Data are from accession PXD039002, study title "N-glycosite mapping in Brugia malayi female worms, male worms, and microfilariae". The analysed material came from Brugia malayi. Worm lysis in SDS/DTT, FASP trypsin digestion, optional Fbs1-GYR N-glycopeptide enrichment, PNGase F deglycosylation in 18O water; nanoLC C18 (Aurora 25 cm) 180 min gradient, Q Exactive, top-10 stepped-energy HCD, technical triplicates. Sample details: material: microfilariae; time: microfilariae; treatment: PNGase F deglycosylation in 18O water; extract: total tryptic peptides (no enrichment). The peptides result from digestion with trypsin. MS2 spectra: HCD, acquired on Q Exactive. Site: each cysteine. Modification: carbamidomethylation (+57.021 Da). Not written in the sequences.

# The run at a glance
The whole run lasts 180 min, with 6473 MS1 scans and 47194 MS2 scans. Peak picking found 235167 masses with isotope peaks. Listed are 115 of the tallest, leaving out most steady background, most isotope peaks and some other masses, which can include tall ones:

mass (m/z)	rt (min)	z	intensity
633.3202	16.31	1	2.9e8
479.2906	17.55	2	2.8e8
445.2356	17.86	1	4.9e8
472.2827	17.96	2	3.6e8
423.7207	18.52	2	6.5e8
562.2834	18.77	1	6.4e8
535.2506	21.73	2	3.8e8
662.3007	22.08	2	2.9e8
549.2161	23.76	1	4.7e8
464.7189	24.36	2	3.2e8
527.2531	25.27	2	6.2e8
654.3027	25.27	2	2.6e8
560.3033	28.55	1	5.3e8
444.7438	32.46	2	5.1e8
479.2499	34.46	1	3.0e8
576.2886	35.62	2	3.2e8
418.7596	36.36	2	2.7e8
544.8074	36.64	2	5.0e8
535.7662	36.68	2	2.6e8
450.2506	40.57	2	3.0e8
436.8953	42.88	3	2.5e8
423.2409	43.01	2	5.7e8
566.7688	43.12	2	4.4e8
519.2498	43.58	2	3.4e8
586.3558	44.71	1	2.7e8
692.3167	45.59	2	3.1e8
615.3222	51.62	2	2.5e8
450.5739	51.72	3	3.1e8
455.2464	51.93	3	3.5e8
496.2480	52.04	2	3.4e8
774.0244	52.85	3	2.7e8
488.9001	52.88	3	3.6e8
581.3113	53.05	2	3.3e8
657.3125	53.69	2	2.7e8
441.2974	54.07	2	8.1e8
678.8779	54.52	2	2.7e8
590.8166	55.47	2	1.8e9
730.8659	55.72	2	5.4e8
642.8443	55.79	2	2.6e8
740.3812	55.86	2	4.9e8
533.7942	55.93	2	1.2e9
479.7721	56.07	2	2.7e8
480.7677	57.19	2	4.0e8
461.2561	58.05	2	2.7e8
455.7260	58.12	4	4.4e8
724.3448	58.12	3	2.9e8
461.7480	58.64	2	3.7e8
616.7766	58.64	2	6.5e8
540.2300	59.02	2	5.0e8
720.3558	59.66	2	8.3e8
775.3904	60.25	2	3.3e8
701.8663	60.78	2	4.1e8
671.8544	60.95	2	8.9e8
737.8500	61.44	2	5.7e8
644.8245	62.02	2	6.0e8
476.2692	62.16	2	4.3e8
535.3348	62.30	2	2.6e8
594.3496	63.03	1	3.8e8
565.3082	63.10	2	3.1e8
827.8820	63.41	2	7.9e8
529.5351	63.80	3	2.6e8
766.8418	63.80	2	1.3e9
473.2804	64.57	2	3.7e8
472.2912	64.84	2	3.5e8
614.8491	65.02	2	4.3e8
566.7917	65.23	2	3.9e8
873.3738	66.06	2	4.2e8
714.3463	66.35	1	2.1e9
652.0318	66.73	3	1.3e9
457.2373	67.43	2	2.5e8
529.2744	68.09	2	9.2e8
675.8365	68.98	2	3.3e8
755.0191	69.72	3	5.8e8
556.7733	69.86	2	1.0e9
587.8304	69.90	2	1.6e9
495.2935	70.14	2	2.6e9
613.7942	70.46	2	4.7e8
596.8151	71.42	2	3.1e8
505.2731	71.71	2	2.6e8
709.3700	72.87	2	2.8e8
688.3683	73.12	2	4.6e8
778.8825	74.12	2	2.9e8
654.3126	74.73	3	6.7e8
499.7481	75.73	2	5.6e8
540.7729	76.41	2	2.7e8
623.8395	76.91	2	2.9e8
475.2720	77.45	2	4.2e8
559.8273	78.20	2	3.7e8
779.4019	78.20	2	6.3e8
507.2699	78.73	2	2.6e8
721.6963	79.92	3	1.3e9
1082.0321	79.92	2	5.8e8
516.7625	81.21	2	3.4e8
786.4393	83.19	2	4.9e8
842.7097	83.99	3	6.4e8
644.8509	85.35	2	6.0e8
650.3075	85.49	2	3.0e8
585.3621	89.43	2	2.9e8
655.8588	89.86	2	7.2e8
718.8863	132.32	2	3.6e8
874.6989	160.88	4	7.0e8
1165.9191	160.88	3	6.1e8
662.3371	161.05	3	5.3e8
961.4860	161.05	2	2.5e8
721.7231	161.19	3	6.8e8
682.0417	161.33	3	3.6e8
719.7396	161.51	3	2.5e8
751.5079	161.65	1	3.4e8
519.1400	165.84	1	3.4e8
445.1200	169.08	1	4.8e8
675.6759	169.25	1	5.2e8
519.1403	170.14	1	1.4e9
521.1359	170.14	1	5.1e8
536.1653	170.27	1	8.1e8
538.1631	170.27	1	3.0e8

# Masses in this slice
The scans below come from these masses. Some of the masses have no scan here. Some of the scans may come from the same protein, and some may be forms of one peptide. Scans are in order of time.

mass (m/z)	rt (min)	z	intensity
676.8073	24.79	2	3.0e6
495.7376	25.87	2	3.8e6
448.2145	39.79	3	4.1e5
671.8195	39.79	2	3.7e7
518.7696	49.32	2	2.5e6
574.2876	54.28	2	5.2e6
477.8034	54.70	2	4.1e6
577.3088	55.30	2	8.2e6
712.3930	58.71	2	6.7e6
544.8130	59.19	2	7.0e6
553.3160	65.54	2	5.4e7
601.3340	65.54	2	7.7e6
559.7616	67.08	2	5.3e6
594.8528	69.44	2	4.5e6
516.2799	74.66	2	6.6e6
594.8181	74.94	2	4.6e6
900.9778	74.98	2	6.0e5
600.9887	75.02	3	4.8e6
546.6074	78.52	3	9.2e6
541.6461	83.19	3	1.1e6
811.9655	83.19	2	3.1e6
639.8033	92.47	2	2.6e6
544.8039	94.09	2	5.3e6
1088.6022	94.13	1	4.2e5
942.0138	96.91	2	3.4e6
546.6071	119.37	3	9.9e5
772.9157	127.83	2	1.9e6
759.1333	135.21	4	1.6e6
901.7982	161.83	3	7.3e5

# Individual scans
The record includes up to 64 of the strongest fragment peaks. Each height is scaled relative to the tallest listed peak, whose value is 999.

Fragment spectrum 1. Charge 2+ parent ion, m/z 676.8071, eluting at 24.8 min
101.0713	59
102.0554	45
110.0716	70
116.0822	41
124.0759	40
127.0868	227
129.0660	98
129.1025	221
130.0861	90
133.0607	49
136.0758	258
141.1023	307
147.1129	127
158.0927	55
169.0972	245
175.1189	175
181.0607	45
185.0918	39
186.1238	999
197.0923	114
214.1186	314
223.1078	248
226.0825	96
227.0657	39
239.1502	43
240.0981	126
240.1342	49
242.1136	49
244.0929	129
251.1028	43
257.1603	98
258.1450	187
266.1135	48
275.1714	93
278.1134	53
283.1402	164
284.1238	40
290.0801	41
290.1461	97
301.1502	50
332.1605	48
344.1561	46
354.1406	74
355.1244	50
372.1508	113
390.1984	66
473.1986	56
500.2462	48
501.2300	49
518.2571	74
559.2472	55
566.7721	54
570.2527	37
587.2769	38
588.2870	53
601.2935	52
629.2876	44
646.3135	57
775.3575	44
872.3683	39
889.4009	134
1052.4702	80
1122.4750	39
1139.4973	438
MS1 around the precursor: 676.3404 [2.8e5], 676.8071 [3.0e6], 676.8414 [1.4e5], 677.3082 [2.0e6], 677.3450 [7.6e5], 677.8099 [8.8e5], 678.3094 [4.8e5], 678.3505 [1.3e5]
Top candidate: NVSYNEQQDQK, very high
Ion assignments: 147.1129 = y1+, 275.1714 = y2+, 390.1984 = y3+, 518.2571 = y4+, 646.3135 = y5+, 775.3575 = y6+, 889.4009 = y7+, 1052.4702 = y8+, 1139.4973 = y9+, 570.2527 = y9++, 214.1186 = b2+, 301.1502 = b3+, 129.1025 = y1-H2O+, 130.0861 = y1-NH3+, 257.1603 = y2-H2O+, 258.1450 = y2-NH3+, 500.2462 = y4-H2O+, 501.2300 = y4-NH3+, 629.2876 = y5-NH3+, 872.3683 = y7-NH3+, 1122.4750 = y9-NH3+, 197.0923 = b2-NH3+, 283.1402 = b3-H2O+, 284.1238 = b3-NH3+, 186.1238 = a2+, 223.1078 = internal SY-CO, 226.0825 = internal NE-H2O, 244.0929 = internal NE, 251.1028 = internal SY, 278.1134 = internal YN, 354.1406 = internal NEQ-H2O, 372.1508 = internal NEQ, 101.0713 = immonium Q, 102.0554 = immonium E, 136.0758 = immonium Y

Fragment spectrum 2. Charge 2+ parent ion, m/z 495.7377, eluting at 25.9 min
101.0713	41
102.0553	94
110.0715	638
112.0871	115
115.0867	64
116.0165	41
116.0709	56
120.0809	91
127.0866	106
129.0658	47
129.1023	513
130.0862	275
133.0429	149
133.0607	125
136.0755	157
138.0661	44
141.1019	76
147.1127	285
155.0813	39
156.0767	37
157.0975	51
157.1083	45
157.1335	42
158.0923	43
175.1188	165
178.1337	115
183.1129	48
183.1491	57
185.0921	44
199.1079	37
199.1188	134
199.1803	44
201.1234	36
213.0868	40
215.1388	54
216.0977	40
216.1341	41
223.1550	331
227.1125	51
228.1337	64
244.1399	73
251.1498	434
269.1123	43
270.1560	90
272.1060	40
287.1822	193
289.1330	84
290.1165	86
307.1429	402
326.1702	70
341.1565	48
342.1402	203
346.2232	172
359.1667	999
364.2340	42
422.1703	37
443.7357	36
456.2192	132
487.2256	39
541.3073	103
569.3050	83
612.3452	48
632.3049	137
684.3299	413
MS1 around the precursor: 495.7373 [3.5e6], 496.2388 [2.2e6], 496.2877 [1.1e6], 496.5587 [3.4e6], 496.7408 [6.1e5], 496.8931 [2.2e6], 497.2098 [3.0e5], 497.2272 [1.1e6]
Top candidate: RSDPLDCK, very high
Ion assignments: 147.1127 = y1+, 307.1429 = y2+, 422.1703 = y3+, 632.3049 = y5+, 244.1399 = b2+, 359.1667 = b3+, 456.2192 = b4+, 569.3050 = b5+, 684.3299 = b6+, 129.1023 = y1-H2O+, 130.0862 = y1-NH3+, 289.1330 = y2-H2O+, 290.1165 = y2-NH3+, 227.1125 = b2-NH3+, 341.1565 = b3-H2O+, 342.1402 = b3-NH3+, 541.3073 = a5+, 487.2256 = precursor-NH3++, 326.1702 = internal DPL, 112.0871 = immonium R-NH3, 133.0429 = immonium C(cam)

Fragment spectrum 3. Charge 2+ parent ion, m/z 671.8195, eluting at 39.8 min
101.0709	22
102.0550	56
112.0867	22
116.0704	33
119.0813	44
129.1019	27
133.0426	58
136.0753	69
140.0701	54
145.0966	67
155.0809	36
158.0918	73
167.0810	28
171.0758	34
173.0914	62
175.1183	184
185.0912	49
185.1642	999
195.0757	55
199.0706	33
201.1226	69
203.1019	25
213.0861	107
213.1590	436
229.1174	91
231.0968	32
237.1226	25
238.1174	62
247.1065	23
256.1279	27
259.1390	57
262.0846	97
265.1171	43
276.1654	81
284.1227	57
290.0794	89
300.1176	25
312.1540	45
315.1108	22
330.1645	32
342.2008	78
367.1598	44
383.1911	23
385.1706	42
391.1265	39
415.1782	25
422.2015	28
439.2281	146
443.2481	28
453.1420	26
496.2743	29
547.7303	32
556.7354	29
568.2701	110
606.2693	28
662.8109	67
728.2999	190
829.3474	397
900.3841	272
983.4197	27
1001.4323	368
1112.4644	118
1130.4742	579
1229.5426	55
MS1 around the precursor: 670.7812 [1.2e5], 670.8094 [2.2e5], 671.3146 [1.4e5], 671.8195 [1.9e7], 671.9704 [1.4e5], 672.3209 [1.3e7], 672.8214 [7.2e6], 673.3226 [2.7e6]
Top candidate: IVETATCEYTR, very high
Ion assignments: 175.1183 = y1+, 276.1654 = y2+, 439.2281 = y3+, 568.2701 = y4+, 728.2999 = y5+, 829.3474 = y6+, 415.1782 = y6++, 900.3841 = y7+, 1001.4323 = y8+, 1130.4742 = y9+, 1229.5426 = y10+, 213.1590 = b2+, 342.2008 = b3+, 443.2481 = b4+, 158.0918 = y1-NH3+, 259.1390 = y2-NH3+, 422.2015 = y3-NH3+, 983.4197 = y8-H2O+, 1112.4644 = y9-H2O+, 556.7354 = y9-H2O++, 606.2693 = y10-H2O++, 496.2743 = b5-H2O+, 185.1642 = a2+, 662.8109 = precursor-H2O++, 145.0966 = internal TA-CO, 155.0809 = internal TA-H2O, 173.0914 = internal TA, 201.1226 = internal VE-CO, 203.1019 = internal ET-CO, 213.0861 = internal ET-H2O, 229.1174 = internal VE, 231.0968 = internal ET, 237.1226 = internal YT-CO, 247.1065 = internal YT-H2O, 262.0846 = internal TC, 265.1171 = internal YT, 290.0794 = internal CE, 312.1540 = internal VET-H2O, 330.1645 = internal VET, 391.1265 = internal TCE, 453.1420 = internal CEY, 102.0550 = immonium E, 112.0867 = immonium R-NH3, 133.0426 = immonium C(cam), 136.0753 = immonium Y

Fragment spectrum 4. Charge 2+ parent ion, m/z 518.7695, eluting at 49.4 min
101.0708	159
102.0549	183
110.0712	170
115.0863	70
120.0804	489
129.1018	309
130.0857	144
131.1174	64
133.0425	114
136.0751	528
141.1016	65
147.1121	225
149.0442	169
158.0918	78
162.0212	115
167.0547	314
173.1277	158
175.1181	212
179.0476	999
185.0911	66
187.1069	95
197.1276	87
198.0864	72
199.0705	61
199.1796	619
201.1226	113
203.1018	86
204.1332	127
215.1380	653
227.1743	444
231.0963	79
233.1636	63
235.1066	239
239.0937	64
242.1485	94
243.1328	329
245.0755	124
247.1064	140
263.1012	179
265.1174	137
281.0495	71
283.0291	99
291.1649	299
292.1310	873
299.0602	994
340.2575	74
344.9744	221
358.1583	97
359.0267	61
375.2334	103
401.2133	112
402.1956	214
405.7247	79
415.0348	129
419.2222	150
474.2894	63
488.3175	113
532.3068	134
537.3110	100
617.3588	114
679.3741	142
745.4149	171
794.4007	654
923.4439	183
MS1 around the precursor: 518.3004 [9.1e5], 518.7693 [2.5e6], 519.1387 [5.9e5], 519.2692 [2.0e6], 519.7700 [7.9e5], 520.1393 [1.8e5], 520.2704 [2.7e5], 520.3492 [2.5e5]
Top candidate: LEDFIQSGK, very high
Ion assignments: 147.1121 = y1+, 204.1332 = y2+, 291.1649 = y3+, 419.2222 = y4+, 532.3068 = y5+, 679.3741 = y6+, 794.4007 = y7+, 923.4439 = y8+, 243.1328 = b2+, 358.1583 = b3+, 129.1018 = y1-H2O+, 130.0857 = y1-NH3+, 187.1069 = y2-NH3+, 401.2133 = y4-H2O+, 402.1956 = y4-NH3+, 215.1380 = a2+, 101.0708 = immonium Q, 102.0549 = immonium E, 120.0804 = immonium F

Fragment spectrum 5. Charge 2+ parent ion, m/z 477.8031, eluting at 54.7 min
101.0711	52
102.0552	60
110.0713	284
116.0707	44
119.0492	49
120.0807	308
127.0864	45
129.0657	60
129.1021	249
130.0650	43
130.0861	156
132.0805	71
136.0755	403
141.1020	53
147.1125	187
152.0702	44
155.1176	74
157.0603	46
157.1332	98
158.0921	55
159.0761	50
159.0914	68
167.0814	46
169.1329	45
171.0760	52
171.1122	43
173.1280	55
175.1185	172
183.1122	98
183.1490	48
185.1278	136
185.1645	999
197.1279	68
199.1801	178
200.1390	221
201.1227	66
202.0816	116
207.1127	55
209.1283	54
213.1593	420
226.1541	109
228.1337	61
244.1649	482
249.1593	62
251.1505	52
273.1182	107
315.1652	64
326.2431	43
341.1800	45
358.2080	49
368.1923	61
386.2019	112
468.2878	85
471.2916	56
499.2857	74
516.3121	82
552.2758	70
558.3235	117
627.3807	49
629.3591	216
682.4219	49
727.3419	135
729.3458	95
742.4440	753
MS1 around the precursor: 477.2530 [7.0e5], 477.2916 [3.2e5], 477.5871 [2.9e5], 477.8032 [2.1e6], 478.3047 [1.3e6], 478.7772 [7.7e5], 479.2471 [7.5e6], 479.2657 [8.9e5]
Top candidate: LVLASNLPK, very high
Ion assignments: 147.1125 = y1+, 244.1649 = y2+, 471.2916 = y4+, 558.3235 = y5+, 629.3591 = y6+, 742.4440 = y7+, 213.1593 = b2+, 326.2431 = b3+, 129.1021 = y1-H2O+, 130.0861 = y1-NH3+, 226.1541 = y2-H2O+, 185.1645 = a2+, 157.1332 = internal LA-CO, 159.0761 = internal AS, 185.1278 = internal LA, 200.1390 = internal NL-CO, 202.0816 = internal SN, 228.1337 = internal NL, 273.1182 = internal ASN, 315.1652 = internal SNL, 386.2019 = internal LASN

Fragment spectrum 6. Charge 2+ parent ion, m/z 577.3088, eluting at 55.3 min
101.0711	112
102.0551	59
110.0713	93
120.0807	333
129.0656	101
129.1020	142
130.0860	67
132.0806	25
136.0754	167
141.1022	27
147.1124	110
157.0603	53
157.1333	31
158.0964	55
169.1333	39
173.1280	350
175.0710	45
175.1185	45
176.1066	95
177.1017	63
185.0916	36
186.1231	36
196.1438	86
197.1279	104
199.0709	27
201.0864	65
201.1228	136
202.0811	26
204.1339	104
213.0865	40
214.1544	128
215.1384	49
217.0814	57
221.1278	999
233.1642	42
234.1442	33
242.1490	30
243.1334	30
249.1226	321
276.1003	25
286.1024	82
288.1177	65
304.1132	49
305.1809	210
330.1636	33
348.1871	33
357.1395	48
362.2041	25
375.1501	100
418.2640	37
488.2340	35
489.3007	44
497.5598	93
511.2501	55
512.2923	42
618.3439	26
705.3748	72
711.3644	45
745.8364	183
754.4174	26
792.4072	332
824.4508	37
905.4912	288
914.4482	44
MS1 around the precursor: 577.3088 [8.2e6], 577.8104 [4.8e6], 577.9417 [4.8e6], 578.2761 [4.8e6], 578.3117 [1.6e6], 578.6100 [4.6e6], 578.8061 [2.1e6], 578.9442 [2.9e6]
Top candidate: TFISSEAITGK, very high
Ion assignments: 147.1124 = y1+, 204.1339 = y2+, 305.1809 = y3+, 418.2640 = y4+, 489.3007 = y5+, 618.3439 = y6+, 705.3748 = y7+, 792.4072 = y8+, 905.4912 = y9+, 249.1226 = b2+, 362.2041 = b3+, 129.1020 = y1-H2O+, 130.0860 = y1-NH3+, 186.1231 = y2-H2O+, 221.1278 = a2+, 157.0603 = internal SS-H2O, 173.1280 = internal IS-CO, 175.0710 = internal SS, 197.1279 = internal IT-H2O, 199.0709 = internal SE-H2O, 201.0864 = internal EA, 201.1228 = internal IS, 215.1384 = internal IT, 217.0814 = internal SE, 286.1024 = internal SSE-H2O, 288.1177 = internal SEA, 304.1132 = internal SSE, 375.1501 = internal SSEA, 102.0551 = immonium E, 120.0807 = immonium F

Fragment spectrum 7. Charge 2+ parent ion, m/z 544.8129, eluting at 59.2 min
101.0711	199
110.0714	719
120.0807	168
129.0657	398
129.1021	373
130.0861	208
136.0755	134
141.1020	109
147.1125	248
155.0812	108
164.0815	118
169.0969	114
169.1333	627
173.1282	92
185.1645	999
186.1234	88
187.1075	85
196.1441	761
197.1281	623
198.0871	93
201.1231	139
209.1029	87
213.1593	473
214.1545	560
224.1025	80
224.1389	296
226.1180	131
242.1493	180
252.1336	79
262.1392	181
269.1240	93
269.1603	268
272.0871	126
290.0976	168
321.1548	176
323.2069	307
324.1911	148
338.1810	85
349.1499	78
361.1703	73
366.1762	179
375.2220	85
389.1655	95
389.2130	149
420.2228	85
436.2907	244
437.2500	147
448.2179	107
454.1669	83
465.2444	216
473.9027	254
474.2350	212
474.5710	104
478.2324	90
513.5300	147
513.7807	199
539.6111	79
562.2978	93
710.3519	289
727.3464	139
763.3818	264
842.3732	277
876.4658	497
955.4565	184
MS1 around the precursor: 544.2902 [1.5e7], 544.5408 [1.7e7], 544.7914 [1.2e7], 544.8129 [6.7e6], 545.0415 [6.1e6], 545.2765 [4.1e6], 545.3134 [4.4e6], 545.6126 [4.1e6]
Top candidate: VLLSSDVIDK, very high
Ion assignments: 147.1125 = y1+, 262.1392 = y2+, 375.2220 = y3+, 763.3818 = y7+, 876.4658 = y8+, 213.1593 = b2+, 129.1021 = y1-H2O+, 130.0861 = y1-NH3+, 185.1645 = a2+, 272.0871 = internal SSD-H2O, 290.0976 = internal SSD, 389.1655 = internal SSDV

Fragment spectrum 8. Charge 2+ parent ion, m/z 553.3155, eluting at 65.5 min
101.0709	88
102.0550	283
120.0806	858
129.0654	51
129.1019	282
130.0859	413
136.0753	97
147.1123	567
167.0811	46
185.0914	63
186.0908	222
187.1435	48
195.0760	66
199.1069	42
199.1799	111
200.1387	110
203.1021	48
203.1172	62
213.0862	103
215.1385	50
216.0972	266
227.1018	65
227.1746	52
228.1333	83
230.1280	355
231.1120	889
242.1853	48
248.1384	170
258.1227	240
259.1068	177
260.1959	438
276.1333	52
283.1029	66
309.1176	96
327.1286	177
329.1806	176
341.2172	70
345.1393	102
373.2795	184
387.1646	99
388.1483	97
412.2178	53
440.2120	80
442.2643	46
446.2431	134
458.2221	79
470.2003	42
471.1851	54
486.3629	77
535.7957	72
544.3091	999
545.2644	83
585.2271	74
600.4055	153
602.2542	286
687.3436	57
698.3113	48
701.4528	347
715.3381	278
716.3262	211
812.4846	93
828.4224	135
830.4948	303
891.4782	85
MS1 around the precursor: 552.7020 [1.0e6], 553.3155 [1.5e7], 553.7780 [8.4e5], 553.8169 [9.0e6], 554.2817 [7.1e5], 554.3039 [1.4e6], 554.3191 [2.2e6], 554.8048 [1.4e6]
Top candidate: QFETNLIIK, very high
Ion assignments: 147.1123 = y1+, 260.1959 = y2+, 373.2795 = y3+, 486.3629 = y4+, 600.4055 = y5+, 701.4528 = y6+, 830.4948 = y7+, 276.1333 = b2+, 129.1019 = y1-H2O+, 130.0859 = y1-NH3+, 242.1853 = y2-H2O+, 812.4846 = y7-H2O+, 258.1227 = b2-H2O+, 259.1068 = b2-NH3+, 387.1646 = b3-H2O+, 388.1483 = b3-NH3+, 602.2542 = b5-H2O+, 715.3381 = b6-H2O+, 716.3262 = b6-NH3+, 828.4224 = b7-H2O+, 101.0709 = a1+, 248.1384 = a2+, 544.3091 = precursor-H2O++, 199.1799 = internal LI-CO, 200.1387 = internal NL-CO, 216.0972 = internal TN, 227.1746 = internal LI, 228.1333 = internal NL, 327.1286 = internal ETN-H2O, 329.1806 = internal TNL, 341.2172 = internal NLI, 345.1393 = internal ETN, 442.2643 = internal TNLI, 458.2221 = internal ETNL, 102.0550 = immonium E, 120.0806 = immonium F

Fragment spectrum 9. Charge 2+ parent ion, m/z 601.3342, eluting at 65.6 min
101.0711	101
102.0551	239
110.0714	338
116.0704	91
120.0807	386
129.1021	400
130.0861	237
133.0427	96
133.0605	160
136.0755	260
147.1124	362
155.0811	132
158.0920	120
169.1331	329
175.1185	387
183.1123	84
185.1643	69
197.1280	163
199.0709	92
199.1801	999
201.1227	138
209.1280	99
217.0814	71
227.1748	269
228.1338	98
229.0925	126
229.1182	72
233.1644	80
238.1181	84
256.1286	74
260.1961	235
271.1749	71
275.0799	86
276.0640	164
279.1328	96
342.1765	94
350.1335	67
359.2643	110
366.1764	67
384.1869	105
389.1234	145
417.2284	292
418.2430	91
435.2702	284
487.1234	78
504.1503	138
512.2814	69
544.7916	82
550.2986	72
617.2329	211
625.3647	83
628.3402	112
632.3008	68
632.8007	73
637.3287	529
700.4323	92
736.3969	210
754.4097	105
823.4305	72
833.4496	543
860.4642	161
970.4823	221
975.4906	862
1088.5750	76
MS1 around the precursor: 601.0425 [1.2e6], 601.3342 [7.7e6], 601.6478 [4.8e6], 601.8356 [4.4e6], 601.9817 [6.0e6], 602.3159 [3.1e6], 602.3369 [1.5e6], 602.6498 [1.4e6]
Top candidate: LLDCNNLVLK, very high
Ion assignments: 147.1124 = y1+, 260.1961 = y2+, 359.2643 = y3+, 700.4323 = y6+, 860.4642 = y7+, 975.4906 = y8+, 1088.5750 = y9+, 544.7916 = y9++, 227.1748 = b2+, 129.1021 = y1-H2O+, 130.0861 = y1-NH3+, 199.1801 = a2+, 342.1765 = internal NNL, 389.1234 = internal CNN, 504.1503 = internal DCNN, 133.0427 = immonium C(cam)
Further peaks fit a co-eluting peptide: KPGTQLESEPVSDFIR, charge 3, m/z 601.65; its peaks: 175.1185 = y1+, 435.2702 = y3+, 512.2814 = b5+, 550.2986 = y4+, 625.3647 = b6+, 637.3287 = y5+, 736.3969 = y6+, 754.4097 = b7+, 833.4496 = y7+, 970.4823 = b9+

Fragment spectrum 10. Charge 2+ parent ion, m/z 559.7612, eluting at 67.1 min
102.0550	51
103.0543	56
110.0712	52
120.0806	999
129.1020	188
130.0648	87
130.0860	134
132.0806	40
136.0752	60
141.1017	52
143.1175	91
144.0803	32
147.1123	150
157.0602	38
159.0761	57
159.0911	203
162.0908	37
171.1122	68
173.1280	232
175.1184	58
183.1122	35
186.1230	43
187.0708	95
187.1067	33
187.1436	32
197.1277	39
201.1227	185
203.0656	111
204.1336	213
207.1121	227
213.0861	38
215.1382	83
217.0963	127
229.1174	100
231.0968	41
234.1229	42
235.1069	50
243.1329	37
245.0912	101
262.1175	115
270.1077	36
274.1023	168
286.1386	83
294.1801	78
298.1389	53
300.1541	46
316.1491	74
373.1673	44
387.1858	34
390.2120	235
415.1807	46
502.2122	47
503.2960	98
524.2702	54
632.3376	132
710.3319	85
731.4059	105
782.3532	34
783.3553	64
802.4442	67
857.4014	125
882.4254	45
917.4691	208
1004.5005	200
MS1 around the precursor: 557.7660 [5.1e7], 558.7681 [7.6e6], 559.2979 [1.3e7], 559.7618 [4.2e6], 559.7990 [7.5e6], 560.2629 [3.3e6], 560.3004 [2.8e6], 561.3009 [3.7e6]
Top candidate: FNFGETEFK, very high
Ion assignments: 147.1123 = y1+, 294.1801 = y2+, 524.2702 = y4+, 710.3319 = y6+, 857.4014 = y7+, 262.1175 = b2+, 129.1020 = y1-H2O+, 130.0860 = y1-NH3+, 245.0912 = b2-NH3+, 234.1229 = a2+, 102.0550 = immonium E, 120.0806 = immonium F

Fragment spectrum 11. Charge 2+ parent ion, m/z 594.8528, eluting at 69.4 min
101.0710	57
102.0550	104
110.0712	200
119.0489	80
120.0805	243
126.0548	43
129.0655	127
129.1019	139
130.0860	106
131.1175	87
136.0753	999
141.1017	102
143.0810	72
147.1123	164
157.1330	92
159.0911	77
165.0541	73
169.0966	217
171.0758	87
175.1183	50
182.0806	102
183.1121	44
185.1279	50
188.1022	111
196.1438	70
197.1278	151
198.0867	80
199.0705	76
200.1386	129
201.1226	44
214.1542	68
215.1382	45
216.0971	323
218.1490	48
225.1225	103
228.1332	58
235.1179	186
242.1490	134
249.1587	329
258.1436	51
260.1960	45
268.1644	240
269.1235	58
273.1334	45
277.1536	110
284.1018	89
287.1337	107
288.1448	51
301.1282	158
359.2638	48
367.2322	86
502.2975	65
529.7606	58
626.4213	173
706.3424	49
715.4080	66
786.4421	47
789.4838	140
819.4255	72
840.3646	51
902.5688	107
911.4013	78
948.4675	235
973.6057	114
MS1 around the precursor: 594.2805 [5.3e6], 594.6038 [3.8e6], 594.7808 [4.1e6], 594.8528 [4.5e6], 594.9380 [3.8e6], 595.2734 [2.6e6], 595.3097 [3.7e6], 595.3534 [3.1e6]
Top candidate: NTALYPAVVLK, very high
Ion assignments: 147.1123 = y1+, 260.1960 = y2+, 359.2638 = y3+, 626.4213 = y6+, 789.4838 = y7+, 902.5688 = y8+, 973.6057 = y9+, 216.0971 = b2+, 287.1337 = b3+, 129.1019 = y1-H2O+, 130.0860 = y1-NH3+, 198.0867 = b2-H2O+, 199.0705 = b2-NH3+, 269.1235 = b3-H2O+, 188.1022 = a2+, 268.1644 = internal PAV, 367.2322 = internal PAVV, 136.0753 = immonium Y

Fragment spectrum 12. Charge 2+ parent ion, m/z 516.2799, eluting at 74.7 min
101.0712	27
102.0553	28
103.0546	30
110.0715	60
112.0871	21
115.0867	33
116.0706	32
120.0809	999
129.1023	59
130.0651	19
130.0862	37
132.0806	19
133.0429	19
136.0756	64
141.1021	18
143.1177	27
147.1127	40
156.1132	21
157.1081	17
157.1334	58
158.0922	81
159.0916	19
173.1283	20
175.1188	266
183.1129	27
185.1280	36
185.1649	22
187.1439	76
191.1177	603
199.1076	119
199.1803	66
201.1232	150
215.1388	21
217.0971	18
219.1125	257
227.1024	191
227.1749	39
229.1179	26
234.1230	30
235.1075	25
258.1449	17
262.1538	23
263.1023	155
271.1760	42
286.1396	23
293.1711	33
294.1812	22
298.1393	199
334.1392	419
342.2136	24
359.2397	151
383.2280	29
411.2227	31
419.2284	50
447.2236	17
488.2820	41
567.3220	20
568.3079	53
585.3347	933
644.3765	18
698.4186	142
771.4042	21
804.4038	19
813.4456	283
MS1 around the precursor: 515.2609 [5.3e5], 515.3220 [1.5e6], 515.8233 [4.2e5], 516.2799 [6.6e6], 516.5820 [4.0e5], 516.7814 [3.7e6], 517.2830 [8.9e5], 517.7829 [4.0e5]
Top candidate: AFDIPEALR, very high
Ion assignments: 175.1188 = y1+, 359.2397 = y3+, 488.2820 = y4+, 585.3347 = y5+, 293.1711 = y5++, 698.4186 = y6+, 813.4456 = y7+, 219.1125 = b2+, 334.1392 = b3+, 447.2236 = b4+, 157.1081 = y1-H2O+, 158.0922 = y1-NH3+, 271.1760 = y2-NH3+, 342.2136 = y3-NH3+, 567.3220 = y5-H2O+, 568.3079 = y5-NH3+, 191.1177 = a2+, 419.2284 = a4+, 157.1334 = internal AL-CO, 185.1280 = internal AL, 199.1076 = internal PE-CO, 201.1232 = internal DI-CO, 227.1024 = internal PE, 229.1179 = internal DI, 235.1075 = internal FD-CO, 263.1023 = internal FD, 298.1393 = internal PEA, 411.2227 = internal IPEA, 102.0553 = immonium E, 112.0871 = immonium R-NH3, 120.0809 = immonium F

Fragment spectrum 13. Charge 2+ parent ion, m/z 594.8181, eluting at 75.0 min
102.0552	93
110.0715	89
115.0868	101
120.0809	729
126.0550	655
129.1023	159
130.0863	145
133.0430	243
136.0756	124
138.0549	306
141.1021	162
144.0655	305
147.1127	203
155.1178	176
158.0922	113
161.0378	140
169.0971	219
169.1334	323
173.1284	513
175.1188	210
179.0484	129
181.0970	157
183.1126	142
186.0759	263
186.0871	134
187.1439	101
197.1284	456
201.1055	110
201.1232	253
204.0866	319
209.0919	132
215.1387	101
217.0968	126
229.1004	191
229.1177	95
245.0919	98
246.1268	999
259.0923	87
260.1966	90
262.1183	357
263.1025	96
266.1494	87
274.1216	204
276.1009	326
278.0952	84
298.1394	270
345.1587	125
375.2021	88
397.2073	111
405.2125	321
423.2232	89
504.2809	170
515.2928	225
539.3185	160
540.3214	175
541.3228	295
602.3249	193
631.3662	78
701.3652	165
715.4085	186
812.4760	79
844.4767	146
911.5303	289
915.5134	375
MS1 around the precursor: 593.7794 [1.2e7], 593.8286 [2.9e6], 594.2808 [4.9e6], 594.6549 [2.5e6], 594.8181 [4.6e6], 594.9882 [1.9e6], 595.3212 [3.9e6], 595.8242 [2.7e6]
Top candidate: CLANVEELIK, very high
Ion assignments: 147.1127 = y1+, 260.1966 = y2+, 631.3662 = y5+, 844.4767 = y7+, 915.5134 = y8+, 274.1216 = b2+, 345.1587 = b3+, 129.1023 = y1-H2O+, 130.0863 = y1-NH3+, 133.0430 = a1+, 246.1268 = a2+, 102.0552 = immonium E

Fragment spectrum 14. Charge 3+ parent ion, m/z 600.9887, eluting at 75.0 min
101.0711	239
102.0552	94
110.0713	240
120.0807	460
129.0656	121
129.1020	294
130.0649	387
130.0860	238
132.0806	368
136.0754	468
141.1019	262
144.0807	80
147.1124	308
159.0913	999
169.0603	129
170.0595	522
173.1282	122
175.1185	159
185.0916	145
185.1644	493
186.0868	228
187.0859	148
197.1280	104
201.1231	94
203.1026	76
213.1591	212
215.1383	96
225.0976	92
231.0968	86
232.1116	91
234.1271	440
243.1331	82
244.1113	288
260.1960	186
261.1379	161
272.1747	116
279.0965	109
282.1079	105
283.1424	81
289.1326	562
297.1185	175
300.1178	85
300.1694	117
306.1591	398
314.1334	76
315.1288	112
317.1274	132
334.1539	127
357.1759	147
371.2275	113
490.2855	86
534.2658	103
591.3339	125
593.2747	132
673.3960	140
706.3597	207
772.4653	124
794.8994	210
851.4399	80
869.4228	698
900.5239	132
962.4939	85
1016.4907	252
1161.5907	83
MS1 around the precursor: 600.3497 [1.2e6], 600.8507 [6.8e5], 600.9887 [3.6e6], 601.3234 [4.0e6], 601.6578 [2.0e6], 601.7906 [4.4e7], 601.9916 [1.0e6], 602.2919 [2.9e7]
Top candidate: VLEGQIAQTVLDHSYK, high
Ion assignments: 147.1124 = y1+, 534.2658 = y4+, 962.4939 = y8+, 1161.5907 = y10+, 794.8994 = y14++, 851.4399 = y15++, 213.1591 = b2+, 129.1020 = y1-H2O+, 130.0860 = y1-NH3+, 185.1644 = a2+, 101.0711 = immonium Q, 102.0552 = immonium E, 110.0713 = immonium H, 136.0754 = immonium Y
Further peaks fit a co-eluting peptide: WFYDTTELK, charge 2, m/z 601.79; its peaks: 260.1960 = y2+, 334.1539 = b2+, 490.2855 = y4+, 591.3339 = y5+, 706.3597 = y6+, 869.4228 = y7+, 1016.4907 = y8+

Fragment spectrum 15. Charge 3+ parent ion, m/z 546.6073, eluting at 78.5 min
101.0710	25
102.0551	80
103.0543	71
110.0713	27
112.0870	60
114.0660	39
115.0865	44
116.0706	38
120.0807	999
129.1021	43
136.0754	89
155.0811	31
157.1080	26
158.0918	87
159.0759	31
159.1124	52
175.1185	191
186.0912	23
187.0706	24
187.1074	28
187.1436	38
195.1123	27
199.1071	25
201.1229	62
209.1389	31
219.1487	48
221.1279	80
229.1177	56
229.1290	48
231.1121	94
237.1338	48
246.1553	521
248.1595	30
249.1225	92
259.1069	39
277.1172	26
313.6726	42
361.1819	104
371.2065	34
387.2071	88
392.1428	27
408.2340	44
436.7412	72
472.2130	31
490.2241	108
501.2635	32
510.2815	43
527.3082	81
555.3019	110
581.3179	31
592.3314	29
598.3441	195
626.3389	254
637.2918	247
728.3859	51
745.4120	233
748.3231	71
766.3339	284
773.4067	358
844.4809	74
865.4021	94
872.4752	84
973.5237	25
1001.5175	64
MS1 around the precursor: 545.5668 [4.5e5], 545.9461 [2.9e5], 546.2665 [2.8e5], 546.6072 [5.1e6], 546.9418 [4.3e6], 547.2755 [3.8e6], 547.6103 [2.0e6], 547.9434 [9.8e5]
Top candidate: RPPGFAFVEFEDAR, very high
Ion assignments: 175.1185 = y1+, 246.1553 = y2+, 361.1819 = y3+, 490.2241 = y4+, 637.2918 = y5+, 766.3339 = y6+, 865.4021 = y7+, 408.2340 = b4+, 555.3019 = b5+, 626.3389 = b6+, 313.6726 = b6++, 773.4067 = b7+, 387.2071 = b7++, 872.4752 = b8+, 436.7412 = b8++, 1001.5175 = b9+, 501.2635 = b9++, 157.1080 = y1-H2O+, 158.0918 = y1-NH3+, 229.1290 = y2-NH3+, 472.2130 = y4-H2O+, 748.3231 = y6-H2O+, 237.1338 = b2-NH3+, 527.3082 = a5+, 598.3441 = a6+, 745.4120 = a7+, 844.4809 = a8+, 973.5237 = a9+, 155.0811 = internal PG, 159.0759 = internal DA-CO, 187.0706 = internal DA, 195.1123 = internal PP, 201.1229 = internal VE-CO, 229.1177 = internal VE, 249.1225 = internal EF-CO, 259.1069 = internal EF-H2O, 277.1172 = internal EF, 392.1428 = internal FED, 102.0551 = immonium E, 112.0870 = immonium R-NH3, 120.0807 = immonium F

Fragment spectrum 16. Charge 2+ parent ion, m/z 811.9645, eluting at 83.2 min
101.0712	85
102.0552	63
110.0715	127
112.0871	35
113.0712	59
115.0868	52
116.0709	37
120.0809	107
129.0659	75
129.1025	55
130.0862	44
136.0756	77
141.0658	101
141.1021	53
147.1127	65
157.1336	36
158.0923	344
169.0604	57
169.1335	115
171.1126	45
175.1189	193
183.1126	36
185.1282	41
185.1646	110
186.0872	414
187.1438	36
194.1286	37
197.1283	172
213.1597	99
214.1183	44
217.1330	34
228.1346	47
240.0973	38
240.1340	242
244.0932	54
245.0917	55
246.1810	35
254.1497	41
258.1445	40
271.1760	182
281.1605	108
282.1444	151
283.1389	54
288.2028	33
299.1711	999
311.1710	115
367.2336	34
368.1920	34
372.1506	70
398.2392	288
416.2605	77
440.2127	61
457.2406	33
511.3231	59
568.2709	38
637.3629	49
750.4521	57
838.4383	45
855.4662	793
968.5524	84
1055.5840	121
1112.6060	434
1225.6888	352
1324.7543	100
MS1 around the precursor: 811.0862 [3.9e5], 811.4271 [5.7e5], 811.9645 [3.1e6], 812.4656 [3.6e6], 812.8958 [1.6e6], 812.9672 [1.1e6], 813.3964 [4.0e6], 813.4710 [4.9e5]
Top candidate: NALVIGSIPVNEQLR, very high
Ion assignments: 175.1189 = y1+, 288.2028 = y2+, 416.2605 = y3+, 855.4662 = y7+, 968.5524 = y8+, 1055.5840 = y9+, 1112.6060 = y10+, 1225.6888 = y11+, 1324.7543 = y12+, 186.0872 = b2+, 299.1711 = b3+, 398.2392 = b4+, 511.3231 = b5+, 838.4383 = y7-NH3+, 169.0604 = b2-NH3+, 281.1605 = b3-H2O+, 282.1444 = b3-NH3+, 637.3629 = b7-H2O+, 750.4521 = b8-H2O+, 158.0923 = a2+, 271.1760 = a3+, 157.1336 = internal AL-CO, 169.1335 = internal PV-CO, 171.1126 = internal IG, 185.1282 = internal AL, 185.1646 = internal LV-CO, 197.1283 = internal PV, 213.1597 = internal LV, 214.1183 = internal VN, 240.1340 = internal IGS-H2O, 244.0932 = internal NE, 258.1445 = internal IGS, 311.1710 = internal PVN, 372.1506 = internal NEQ, 440.2127 = internal PVNE, 568.2709 = internal PVNEQ, 101.0712 = immonium Q, 102.0552 = immonium E, 112.0871 = immonium R-NH3

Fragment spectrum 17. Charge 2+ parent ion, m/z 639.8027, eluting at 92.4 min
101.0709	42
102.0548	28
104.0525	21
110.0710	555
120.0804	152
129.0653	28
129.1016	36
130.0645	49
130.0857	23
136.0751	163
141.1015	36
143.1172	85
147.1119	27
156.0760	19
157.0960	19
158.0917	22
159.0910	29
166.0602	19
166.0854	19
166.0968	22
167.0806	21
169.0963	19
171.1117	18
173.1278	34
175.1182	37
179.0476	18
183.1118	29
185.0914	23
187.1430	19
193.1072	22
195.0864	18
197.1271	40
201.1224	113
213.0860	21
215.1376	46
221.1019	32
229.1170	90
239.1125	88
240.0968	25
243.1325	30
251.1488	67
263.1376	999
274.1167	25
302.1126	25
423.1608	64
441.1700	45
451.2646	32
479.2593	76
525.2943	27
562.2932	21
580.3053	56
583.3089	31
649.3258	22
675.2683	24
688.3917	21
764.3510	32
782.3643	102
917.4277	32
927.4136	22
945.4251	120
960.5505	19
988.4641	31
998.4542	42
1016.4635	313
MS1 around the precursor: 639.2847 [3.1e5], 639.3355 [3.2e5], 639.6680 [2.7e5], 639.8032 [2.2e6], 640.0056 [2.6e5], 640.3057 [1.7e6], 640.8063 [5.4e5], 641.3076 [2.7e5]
Top candidate: DLLHTSDYAPF, very high
Ion assignments: 166.0854 = y1+, 263.1376 = y2+, 229.1170 = b2+, 479.2593 = b4+, 580.3053 = b5+, 782.3643 = b7+, 945.4251 = b8+, 1016.4635 = b9+, 562.2932 = b5-H2O+, 649.3258 = b6-H2O+, 764.3510 = b7-H2O+, 927.4136 = b8-H2O+, 998.4542 = b9-H2O+, 201.1224 = a2+, 451.2646 = a4+, 917.4277 = a8+, 988.4641 = a9+, 141.1015 = internal AP-CO, 169.0963 = internal AP, 221.1019 = internal HT-H2O, 239.1125 = internal HT, 251.1488 = internal LH, 441.1700 = internal HTSD, 110.0710 = immonium H, 120.0804 = immonium F, 136.0751 = immonium Y

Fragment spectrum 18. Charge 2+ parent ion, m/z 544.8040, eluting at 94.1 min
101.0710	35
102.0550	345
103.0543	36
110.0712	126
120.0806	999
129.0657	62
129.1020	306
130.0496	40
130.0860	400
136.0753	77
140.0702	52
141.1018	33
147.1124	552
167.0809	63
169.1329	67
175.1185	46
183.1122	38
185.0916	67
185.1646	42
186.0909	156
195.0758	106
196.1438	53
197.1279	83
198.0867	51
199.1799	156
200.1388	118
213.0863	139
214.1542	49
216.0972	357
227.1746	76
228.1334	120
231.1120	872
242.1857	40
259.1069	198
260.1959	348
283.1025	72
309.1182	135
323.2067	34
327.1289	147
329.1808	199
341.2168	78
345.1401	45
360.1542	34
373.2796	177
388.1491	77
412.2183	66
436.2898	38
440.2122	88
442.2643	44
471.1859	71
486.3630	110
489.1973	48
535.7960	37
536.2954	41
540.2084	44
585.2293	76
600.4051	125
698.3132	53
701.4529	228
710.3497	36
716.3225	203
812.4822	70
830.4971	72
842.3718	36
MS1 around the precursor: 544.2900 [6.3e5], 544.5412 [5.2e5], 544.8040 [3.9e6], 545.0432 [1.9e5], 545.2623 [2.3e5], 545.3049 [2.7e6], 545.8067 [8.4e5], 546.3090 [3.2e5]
Relative to scan 8, the neutral mass is about 17.02 Da lighter. The peaks in common include that scan's y1+, y2+, y3+, y4+, y5+, y6+ and y7+. Moved by the same mass: scan 8's b2+ to 259.1069.
Top candidate: [Gln->pyro-Glu]-QFETNLIIK, very high
Ion assignments: 147.1124 = y1+, 260.1959 = y2+, 373.2796 = y3+, 486.3630 = y4+, 600.4051 = y5+, 701.4529 = y6+, 830.4971 = y7+, 259.1069 = b2+, 388.1491 = b3+, 489.1973 = b4+, 716.3225 = b6+, 129.1020 = y1-H2O+, 130.0860 = y1-NH3+, 242.1857 = y2-H2O+, 812.4822 = y7-H2O+, 471.1859 = b4-H2O+, 585.2293 = b5-H2O+, 698.3132 = b6-H2O+, 231.1120 = a2+, 360.1542 = a3+, 535.7960 = precursor-H2O++, 198.0867 = internal TN-H2O, 199.1799 = internal LI-CO, 200.1388 = internal NL-CO, 216.0972 = internal TN, 227.1746 = internal LI, 228.1334 = internal NL, 327.1289 = internal ETN-H2O, 329.1808 = internal TNL, 341.2168 = internal NLI, 345.1401 = internal ETN, 442.2643 = internal TNLI, 101.0710 = immonium Q, 102.0550 = immonium E, 120.0806 = immonium F, 536.2954 = precursor-H2O++ iso1

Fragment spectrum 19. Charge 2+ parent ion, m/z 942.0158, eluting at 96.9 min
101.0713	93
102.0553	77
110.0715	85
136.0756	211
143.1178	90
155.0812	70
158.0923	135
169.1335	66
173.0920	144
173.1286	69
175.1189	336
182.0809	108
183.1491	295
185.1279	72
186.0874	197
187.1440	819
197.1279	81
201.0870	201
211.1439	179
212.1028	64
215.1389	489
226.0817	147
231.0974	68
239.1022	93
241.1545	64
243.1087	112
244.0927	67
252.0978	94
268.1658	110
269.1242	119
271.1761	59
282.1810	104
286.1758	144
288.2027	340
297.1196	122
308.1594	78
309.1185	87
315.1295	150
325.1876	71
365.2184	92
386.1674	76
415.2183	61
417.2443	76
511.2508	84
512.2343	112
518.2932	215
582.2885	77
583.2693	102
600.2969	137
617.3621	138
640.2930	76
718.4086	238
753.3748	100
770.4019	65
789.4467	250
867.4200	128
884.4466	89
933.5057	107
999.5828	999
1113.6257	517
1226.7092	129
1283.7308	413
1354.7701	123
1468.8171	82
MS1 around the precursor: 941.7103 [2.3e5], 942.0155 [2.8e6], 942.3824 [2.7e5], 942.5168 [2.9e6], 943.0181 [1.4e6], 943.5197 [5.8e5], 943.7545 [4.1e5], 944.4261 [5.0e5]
Top candidate: no reliable match

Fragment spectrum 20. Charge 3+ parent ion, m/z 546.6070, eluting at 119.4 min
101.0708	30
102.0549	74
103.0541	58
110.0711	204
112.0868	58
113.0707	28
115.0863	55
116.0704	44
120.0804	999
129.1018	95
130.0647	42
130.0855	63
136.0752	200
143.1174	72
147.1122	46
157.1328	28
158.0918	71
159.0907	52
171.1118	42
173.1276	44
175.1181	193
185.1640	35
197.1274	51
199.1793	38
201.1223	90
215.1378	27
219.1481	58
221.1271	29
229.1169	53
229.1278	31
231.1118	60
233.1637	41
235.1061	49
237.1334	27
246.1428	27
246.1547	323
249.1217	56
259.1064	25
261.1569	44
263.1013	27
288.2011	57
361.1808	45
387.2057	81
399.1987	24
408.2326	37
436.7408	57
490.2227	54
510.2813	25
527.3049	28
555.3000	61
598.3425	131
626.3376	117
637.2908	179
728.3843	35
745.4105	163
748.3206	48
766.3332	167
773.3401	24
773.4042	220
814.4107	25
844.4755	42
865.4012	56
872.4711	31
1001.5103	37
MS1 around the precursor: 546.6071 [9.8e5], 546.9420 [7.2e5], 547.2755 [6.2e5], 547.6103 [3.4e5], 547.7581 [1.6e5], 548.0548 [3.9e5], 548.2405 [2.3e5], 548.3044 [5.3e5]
The same precursor as scan 15, but 41 min later. Shared peaks include scan 15's b9+, y1+, y2+, y3+, y4+, y5+, y6+ and y7+.
Top candidate: RPPGFAFVEFEDAR, very high
Ion assignments: 175.1181 = y1+, 246.1547 = y2+, 361.1808 = y3+, 490.2227 = y4+, 637.2908 = y5+, 766.3332 = y6+, 865.4012 = y7+, 408.2326 = b4+, 555.3000 = b5+, 626.3376 = b6+, 773.4042 = b7+, 387.2057 = b7++, 872.4711 = b8+, 436.7408 = b8++, 1001.5103 = b9+, 158.0918 = y1-NH3+, 229.1278 = y2-NH3+, 748.3206 = y6-H2O+, 237.1334 = b2-NH3+, 527.3049 = a5+, 598.3425 = a6+, 745.4105 = a7+, 844.4755 = a8+, 201.1223 = internal VE-CO, 229.1169 = internal VE, 399.1987 = internal PPGF, 102.0549 = immonium E, 112.0868 = immonium R-NH3, 120.0804 = immonium F

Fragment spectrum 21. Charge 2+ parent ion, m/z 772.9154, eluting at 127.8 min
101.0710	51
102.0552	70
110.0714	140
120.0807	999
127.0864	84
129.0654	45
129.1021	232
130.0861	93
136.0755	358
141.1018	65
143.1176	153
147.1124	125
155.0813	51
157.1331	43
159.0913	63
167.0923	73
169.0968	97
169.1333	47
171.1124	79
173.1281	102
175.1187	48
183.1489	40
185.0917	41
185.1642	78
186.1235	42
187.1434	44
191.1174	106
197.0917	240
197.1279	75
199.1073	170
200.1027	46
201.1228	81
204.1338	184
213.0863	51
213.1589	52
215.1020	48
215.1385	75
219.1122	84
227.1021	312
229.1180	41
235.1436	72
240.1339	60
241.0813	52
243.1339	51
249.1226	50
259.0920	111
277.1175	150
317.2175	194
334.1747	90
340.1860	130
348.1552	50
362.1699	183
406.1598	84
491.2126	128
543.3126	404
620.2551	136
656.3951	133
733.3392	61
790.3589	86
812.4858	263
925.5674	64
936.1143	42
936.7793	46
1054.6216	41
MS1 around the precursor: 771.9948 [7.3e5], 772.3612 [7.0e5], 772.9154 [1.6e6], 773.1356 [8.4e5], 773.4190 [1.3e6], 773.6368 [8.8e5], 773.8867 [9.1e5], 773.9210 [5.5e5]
Top candidate: [Acetyl]-TAFEELGVLPELGK, very high
Ion assignments: 147.1124 = y1+, 204.1338 = y2+, 317.2175 = y3+, 543.3126 = y5+, 656.3951 = y6+, 812.4858 = y8+, 925.5674 = y9+, 1054.6216 = y10+, 215.1020 = b2+, 362.1699 = b3+, 491.2126 = b4+, 620.2551 = b5+, 733.3392 = b6+, 790.3589 = b7+, 129.1021 = y1-H2O+, 130.0861 = y1-NH3+, 186.1235 = y2-H2O+, 197.0917 = b2-H2O+, 334.1747 = a3+, 143.1176 = internal LG-CO, 171.1124 = internal LG, 185.1642 = internal VL-CO, 191.1174 = internal AF-CO, 199.1073 = internal PE-CO, 213.1589 = internal VL, 215.1385 = internal EL-CO, 219.1122 = internal AF, 227.1021 = internal PE, 241.0813 = internal EE-H2O, 243.1339 = internal EL, 249.1226 = internal FE-CO, 259.0920 = internal EE, 277.1175 = internal FE, 340.1860 = internal LPE, 348.1552 = internal AFE, 406.1598 = internal FEE, 102.0552 = immonium E, 120.0807 = immonium F

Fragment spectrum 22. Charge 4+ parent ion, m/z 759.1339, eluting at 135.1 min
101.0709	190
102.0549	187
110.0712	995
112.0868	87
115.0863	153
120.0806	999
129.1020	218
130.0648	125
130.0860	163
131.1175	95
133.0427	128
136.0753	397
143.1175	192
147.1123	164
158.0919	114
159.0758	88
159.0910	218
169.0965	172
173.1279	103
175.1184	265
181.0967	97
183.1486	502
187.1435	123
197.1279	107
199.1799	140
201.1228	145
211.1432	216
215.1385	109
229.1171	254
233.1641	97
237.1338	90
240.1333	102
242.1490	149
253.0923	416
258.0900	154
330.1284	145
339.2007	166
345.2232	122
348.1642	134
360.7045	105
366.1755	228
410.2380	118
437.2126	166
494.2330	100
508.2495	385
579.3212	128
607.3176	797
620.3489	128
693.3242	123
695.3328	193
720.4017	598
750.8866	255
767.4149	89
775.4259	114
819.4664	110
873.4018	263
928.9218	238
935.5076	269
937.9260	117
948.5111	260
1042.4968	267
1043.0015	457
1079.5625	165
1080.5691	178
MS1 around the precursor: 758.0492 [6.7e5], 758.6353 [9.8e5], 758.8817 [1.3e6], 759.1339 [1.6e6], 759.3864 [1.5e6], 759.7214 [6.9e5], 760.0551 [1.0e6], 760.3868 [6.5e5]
Top candidate: HDIAAVIVEPIQGEGGDNHGSPAFFQGLR with an M+2 precursor, very high
Ion assignments: 175.1184 = y1+, 345.2232 = y3+, 620.3489 = y5+, 767.4149 = y6+, 935.5076 = y8+, 1079.5625 = y10+, 873.4018 = y17++, 1042.4968 = y20++, 695.3328 = y20+++, 253.0923 = b2+, 366.1755 = b3+, 437.2126 = b4+, 508.2495 = b5+, 607.3176 = b6+, 720.4017 = b7+, 360.7045 = b7++, 819.4664 = b8+, 410.2380 = b8++, 948.5111 = b9+, 158.0919 = y1-NH3+, 928.9218 = y18-NH3++, 348.1642 = b3-H2O+, 579.3212 = a6+, 169.0965 = internal PA, 183.1486 = internal PI-CO, 201.1228 = internal DI-CO, 211.1432 = internal PI, 229.1171 = internal DI, 242.1490 = internal IQ, 339.2007 = internal PIQ, 101.0709 = immonium Q, 102.0549 = immonium E, 110.0712 = immonium H, 112.0868 = immonium R-NH3, 120.0806 = immonium F, 1043.0015 = y20++ iso1, 1080.5691 = y10+ iso1

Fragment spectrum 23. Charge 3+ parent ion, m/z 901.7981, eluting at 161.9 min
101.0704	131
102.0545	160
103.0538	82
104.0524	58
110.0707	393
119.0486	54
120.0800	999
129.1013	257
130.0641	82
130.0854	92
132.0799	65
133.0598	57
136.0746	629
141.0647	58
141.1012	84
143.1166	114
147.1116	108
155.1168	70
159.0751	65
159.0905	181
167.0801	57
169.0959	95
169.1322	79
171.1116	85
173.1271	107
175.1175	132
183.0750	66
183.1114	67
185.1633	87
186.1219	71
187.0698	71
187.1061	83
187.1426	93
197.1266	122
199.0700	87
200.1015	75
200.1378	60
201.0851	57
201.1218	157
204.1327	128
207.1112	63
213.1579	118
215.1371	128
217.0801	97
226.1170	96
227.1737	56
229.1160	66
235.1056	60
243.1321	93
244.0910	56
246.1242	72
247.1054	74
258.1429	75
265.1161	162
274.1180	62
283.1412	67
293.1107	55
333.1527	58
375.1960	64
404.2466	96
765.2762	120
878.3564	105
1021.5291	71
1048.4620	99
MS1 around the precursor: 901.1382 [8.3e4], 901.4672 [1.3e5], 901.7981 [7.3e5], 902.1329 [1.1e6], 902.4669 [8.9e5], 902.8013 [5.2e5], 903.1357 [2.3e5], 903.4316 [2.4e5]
Top candidate: EGSSSEIVSIVLEILVAVLCDDEAR, high
Ion assignments: 175.1175 = y1+, 375.1960 = y3+, 765.2762 = y6+, 878.3564 = y7+, 1048.4620 = y9+, 187.0698 = b2+, 102.0545 = a1+, 159.0751 = a2+

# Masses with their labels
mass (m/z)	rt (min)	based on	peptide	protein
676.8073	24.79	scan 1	NVSYNEQQDQK	Bma-gta-1
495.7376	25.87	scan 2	RSDPLDCK	RRM domain-containing protein (A0A4E9FS83)
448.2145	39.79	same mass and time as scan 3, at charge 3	IVETATCEYTR	C6 domain-containing protein (A0A4E9EWA4)
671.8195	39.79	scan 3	IVETATCEYTR	C6 domain-containing protein (A0A4E9EWA4)
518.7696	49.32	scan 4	LEDFIQSGK	ATP-dependent RNA helicase (A0A0K0JPY6)
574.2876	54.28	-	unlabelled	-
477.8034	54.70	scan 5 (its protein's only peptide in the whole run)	LVLASNLPK	bma-src-1 (rests on one peptide)
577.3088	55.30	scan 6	TFISSEAITGK	Bm1_08695
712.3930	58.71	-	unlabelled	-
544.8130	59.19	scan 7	VLLSSDVIDK	BMA-ATLN-1, isoform h (A0A5S6PT94)
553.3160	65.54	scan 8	QFETNLIIK	C6 domain-containing protein (A0A4E9EWA4)
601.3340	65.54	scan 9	LLDCNNLVLK	BMA-ATLN-1, isoform h (A0A5S6PT94)
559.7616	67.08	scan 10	FNFGETEFK	ATP-dependent RNA helicase (A0A0K0JPY6)
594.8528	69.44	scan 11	NTALYPAVVLK	ATP-dependent RNA helicase (A0A0K0JPY6)
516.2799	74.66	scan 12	AFDIPEALR	ATP-dependent RNA helicase (A0A0K0JPY6)
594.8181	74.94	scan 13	CLANVEELIK	Bma-gta-1
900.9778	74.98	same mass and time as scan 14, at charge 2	VLEGQIAQTVLDHSYK	Bma-uso-1
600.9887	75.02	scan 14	VLEGQIAQTVLDHSYK	Bma-uso-1
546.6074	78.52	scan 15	RPPGFAFVEFEDAR	RRM domain-containing protein (A0A4E9FS83)
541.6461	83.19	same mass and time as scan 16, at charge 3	NALVIGSIPVNEQLR	ATP-dependent RNA helicase (A0A0K0JPY6)
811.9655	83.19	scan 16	NALVIGSIPVNEQLR	ATP-dependent RNA helicase (A0A0K0JPY6)
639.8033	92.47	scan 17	DLLHTSDYAPF	Bm1_08695
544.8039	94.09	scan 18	[Gln->pyro-Glu]-QFETNLIIK	C6 domain-containing protein (A0A4E9EWA4)
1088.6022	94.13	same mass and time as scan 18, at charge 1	[Gln->pyro-Glu]-QFETNLIIK	C6 domain-containing protein (A0A4E9EWA4)
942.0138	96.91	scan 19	unlabelled	-
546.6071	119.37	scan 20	RPPGFAFVEFEDAR	RRM domain-containing protein (A0A4E9FS83)
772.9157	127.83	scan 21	[Acetyl]-TAFEELGVLPELGK	ATP-dependent RNA helicase (A0A0K0JPY6)
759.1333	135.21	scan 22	HDIAAVIVEPIQGEGGDNHGSPAFFQGLR with an M+2 precursor	Bma-gta-1
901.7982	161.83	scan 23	EGSSSEIVSIVLEILVAVLCDDEAR	Bma-uso-1

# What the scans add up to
- Scans 1, 13 and 22: 3 peptides of (S)-3-amino-2-methylpropionate transaminase (Bma-gta-1, A0A0K0JG80). These scans cover residues 255-275 and 282-310 of its 496 residues.
- Scans 2, 15 and 20: 2 peptides of RRM domain-containing protein (Bm11223, A0A4E9FS83). These scans cover residues 4-11 and 44-57 of its 145 residues.
- Scans 3, 8 and 18: 2 peptides of C6 domain-containing protein (Bm17992, A0A4E9EWA4). These scans cover residues 36-44 and 126-136 of its 136 residues.
- Scans 4, 10, 11, 12, 16 and 21: 6 peptides of ATP-dependent RNA helicase (Bm6864, A0A0K0JPY6). These scans cover residues 2-15, 212-231, 237-245, 317-331 and 347-355 of its 729 residues.
- Scans 6 and 17: 2 peptides of Trehalose-phosphatase (Bm1_08695, A8NS89). These scans cover residues 196-206 and 314-324 of its 492 residues.
- Scans 7 and 9: 2 peptides of BMA-ATLN-1, isoform h (Bm1_39950, A0A5S6PT94). These scans cover residues 92-101 and 343-352 of its 598 residues.
- Scans 14 and 23: 2 peptides of Uso1 / p115 like vesicle tethering protein, head region containing protein (Bma-uso-1, A0A4E9EVL9). These scans cover residues 74-98 and 806-821 of its 877 residues.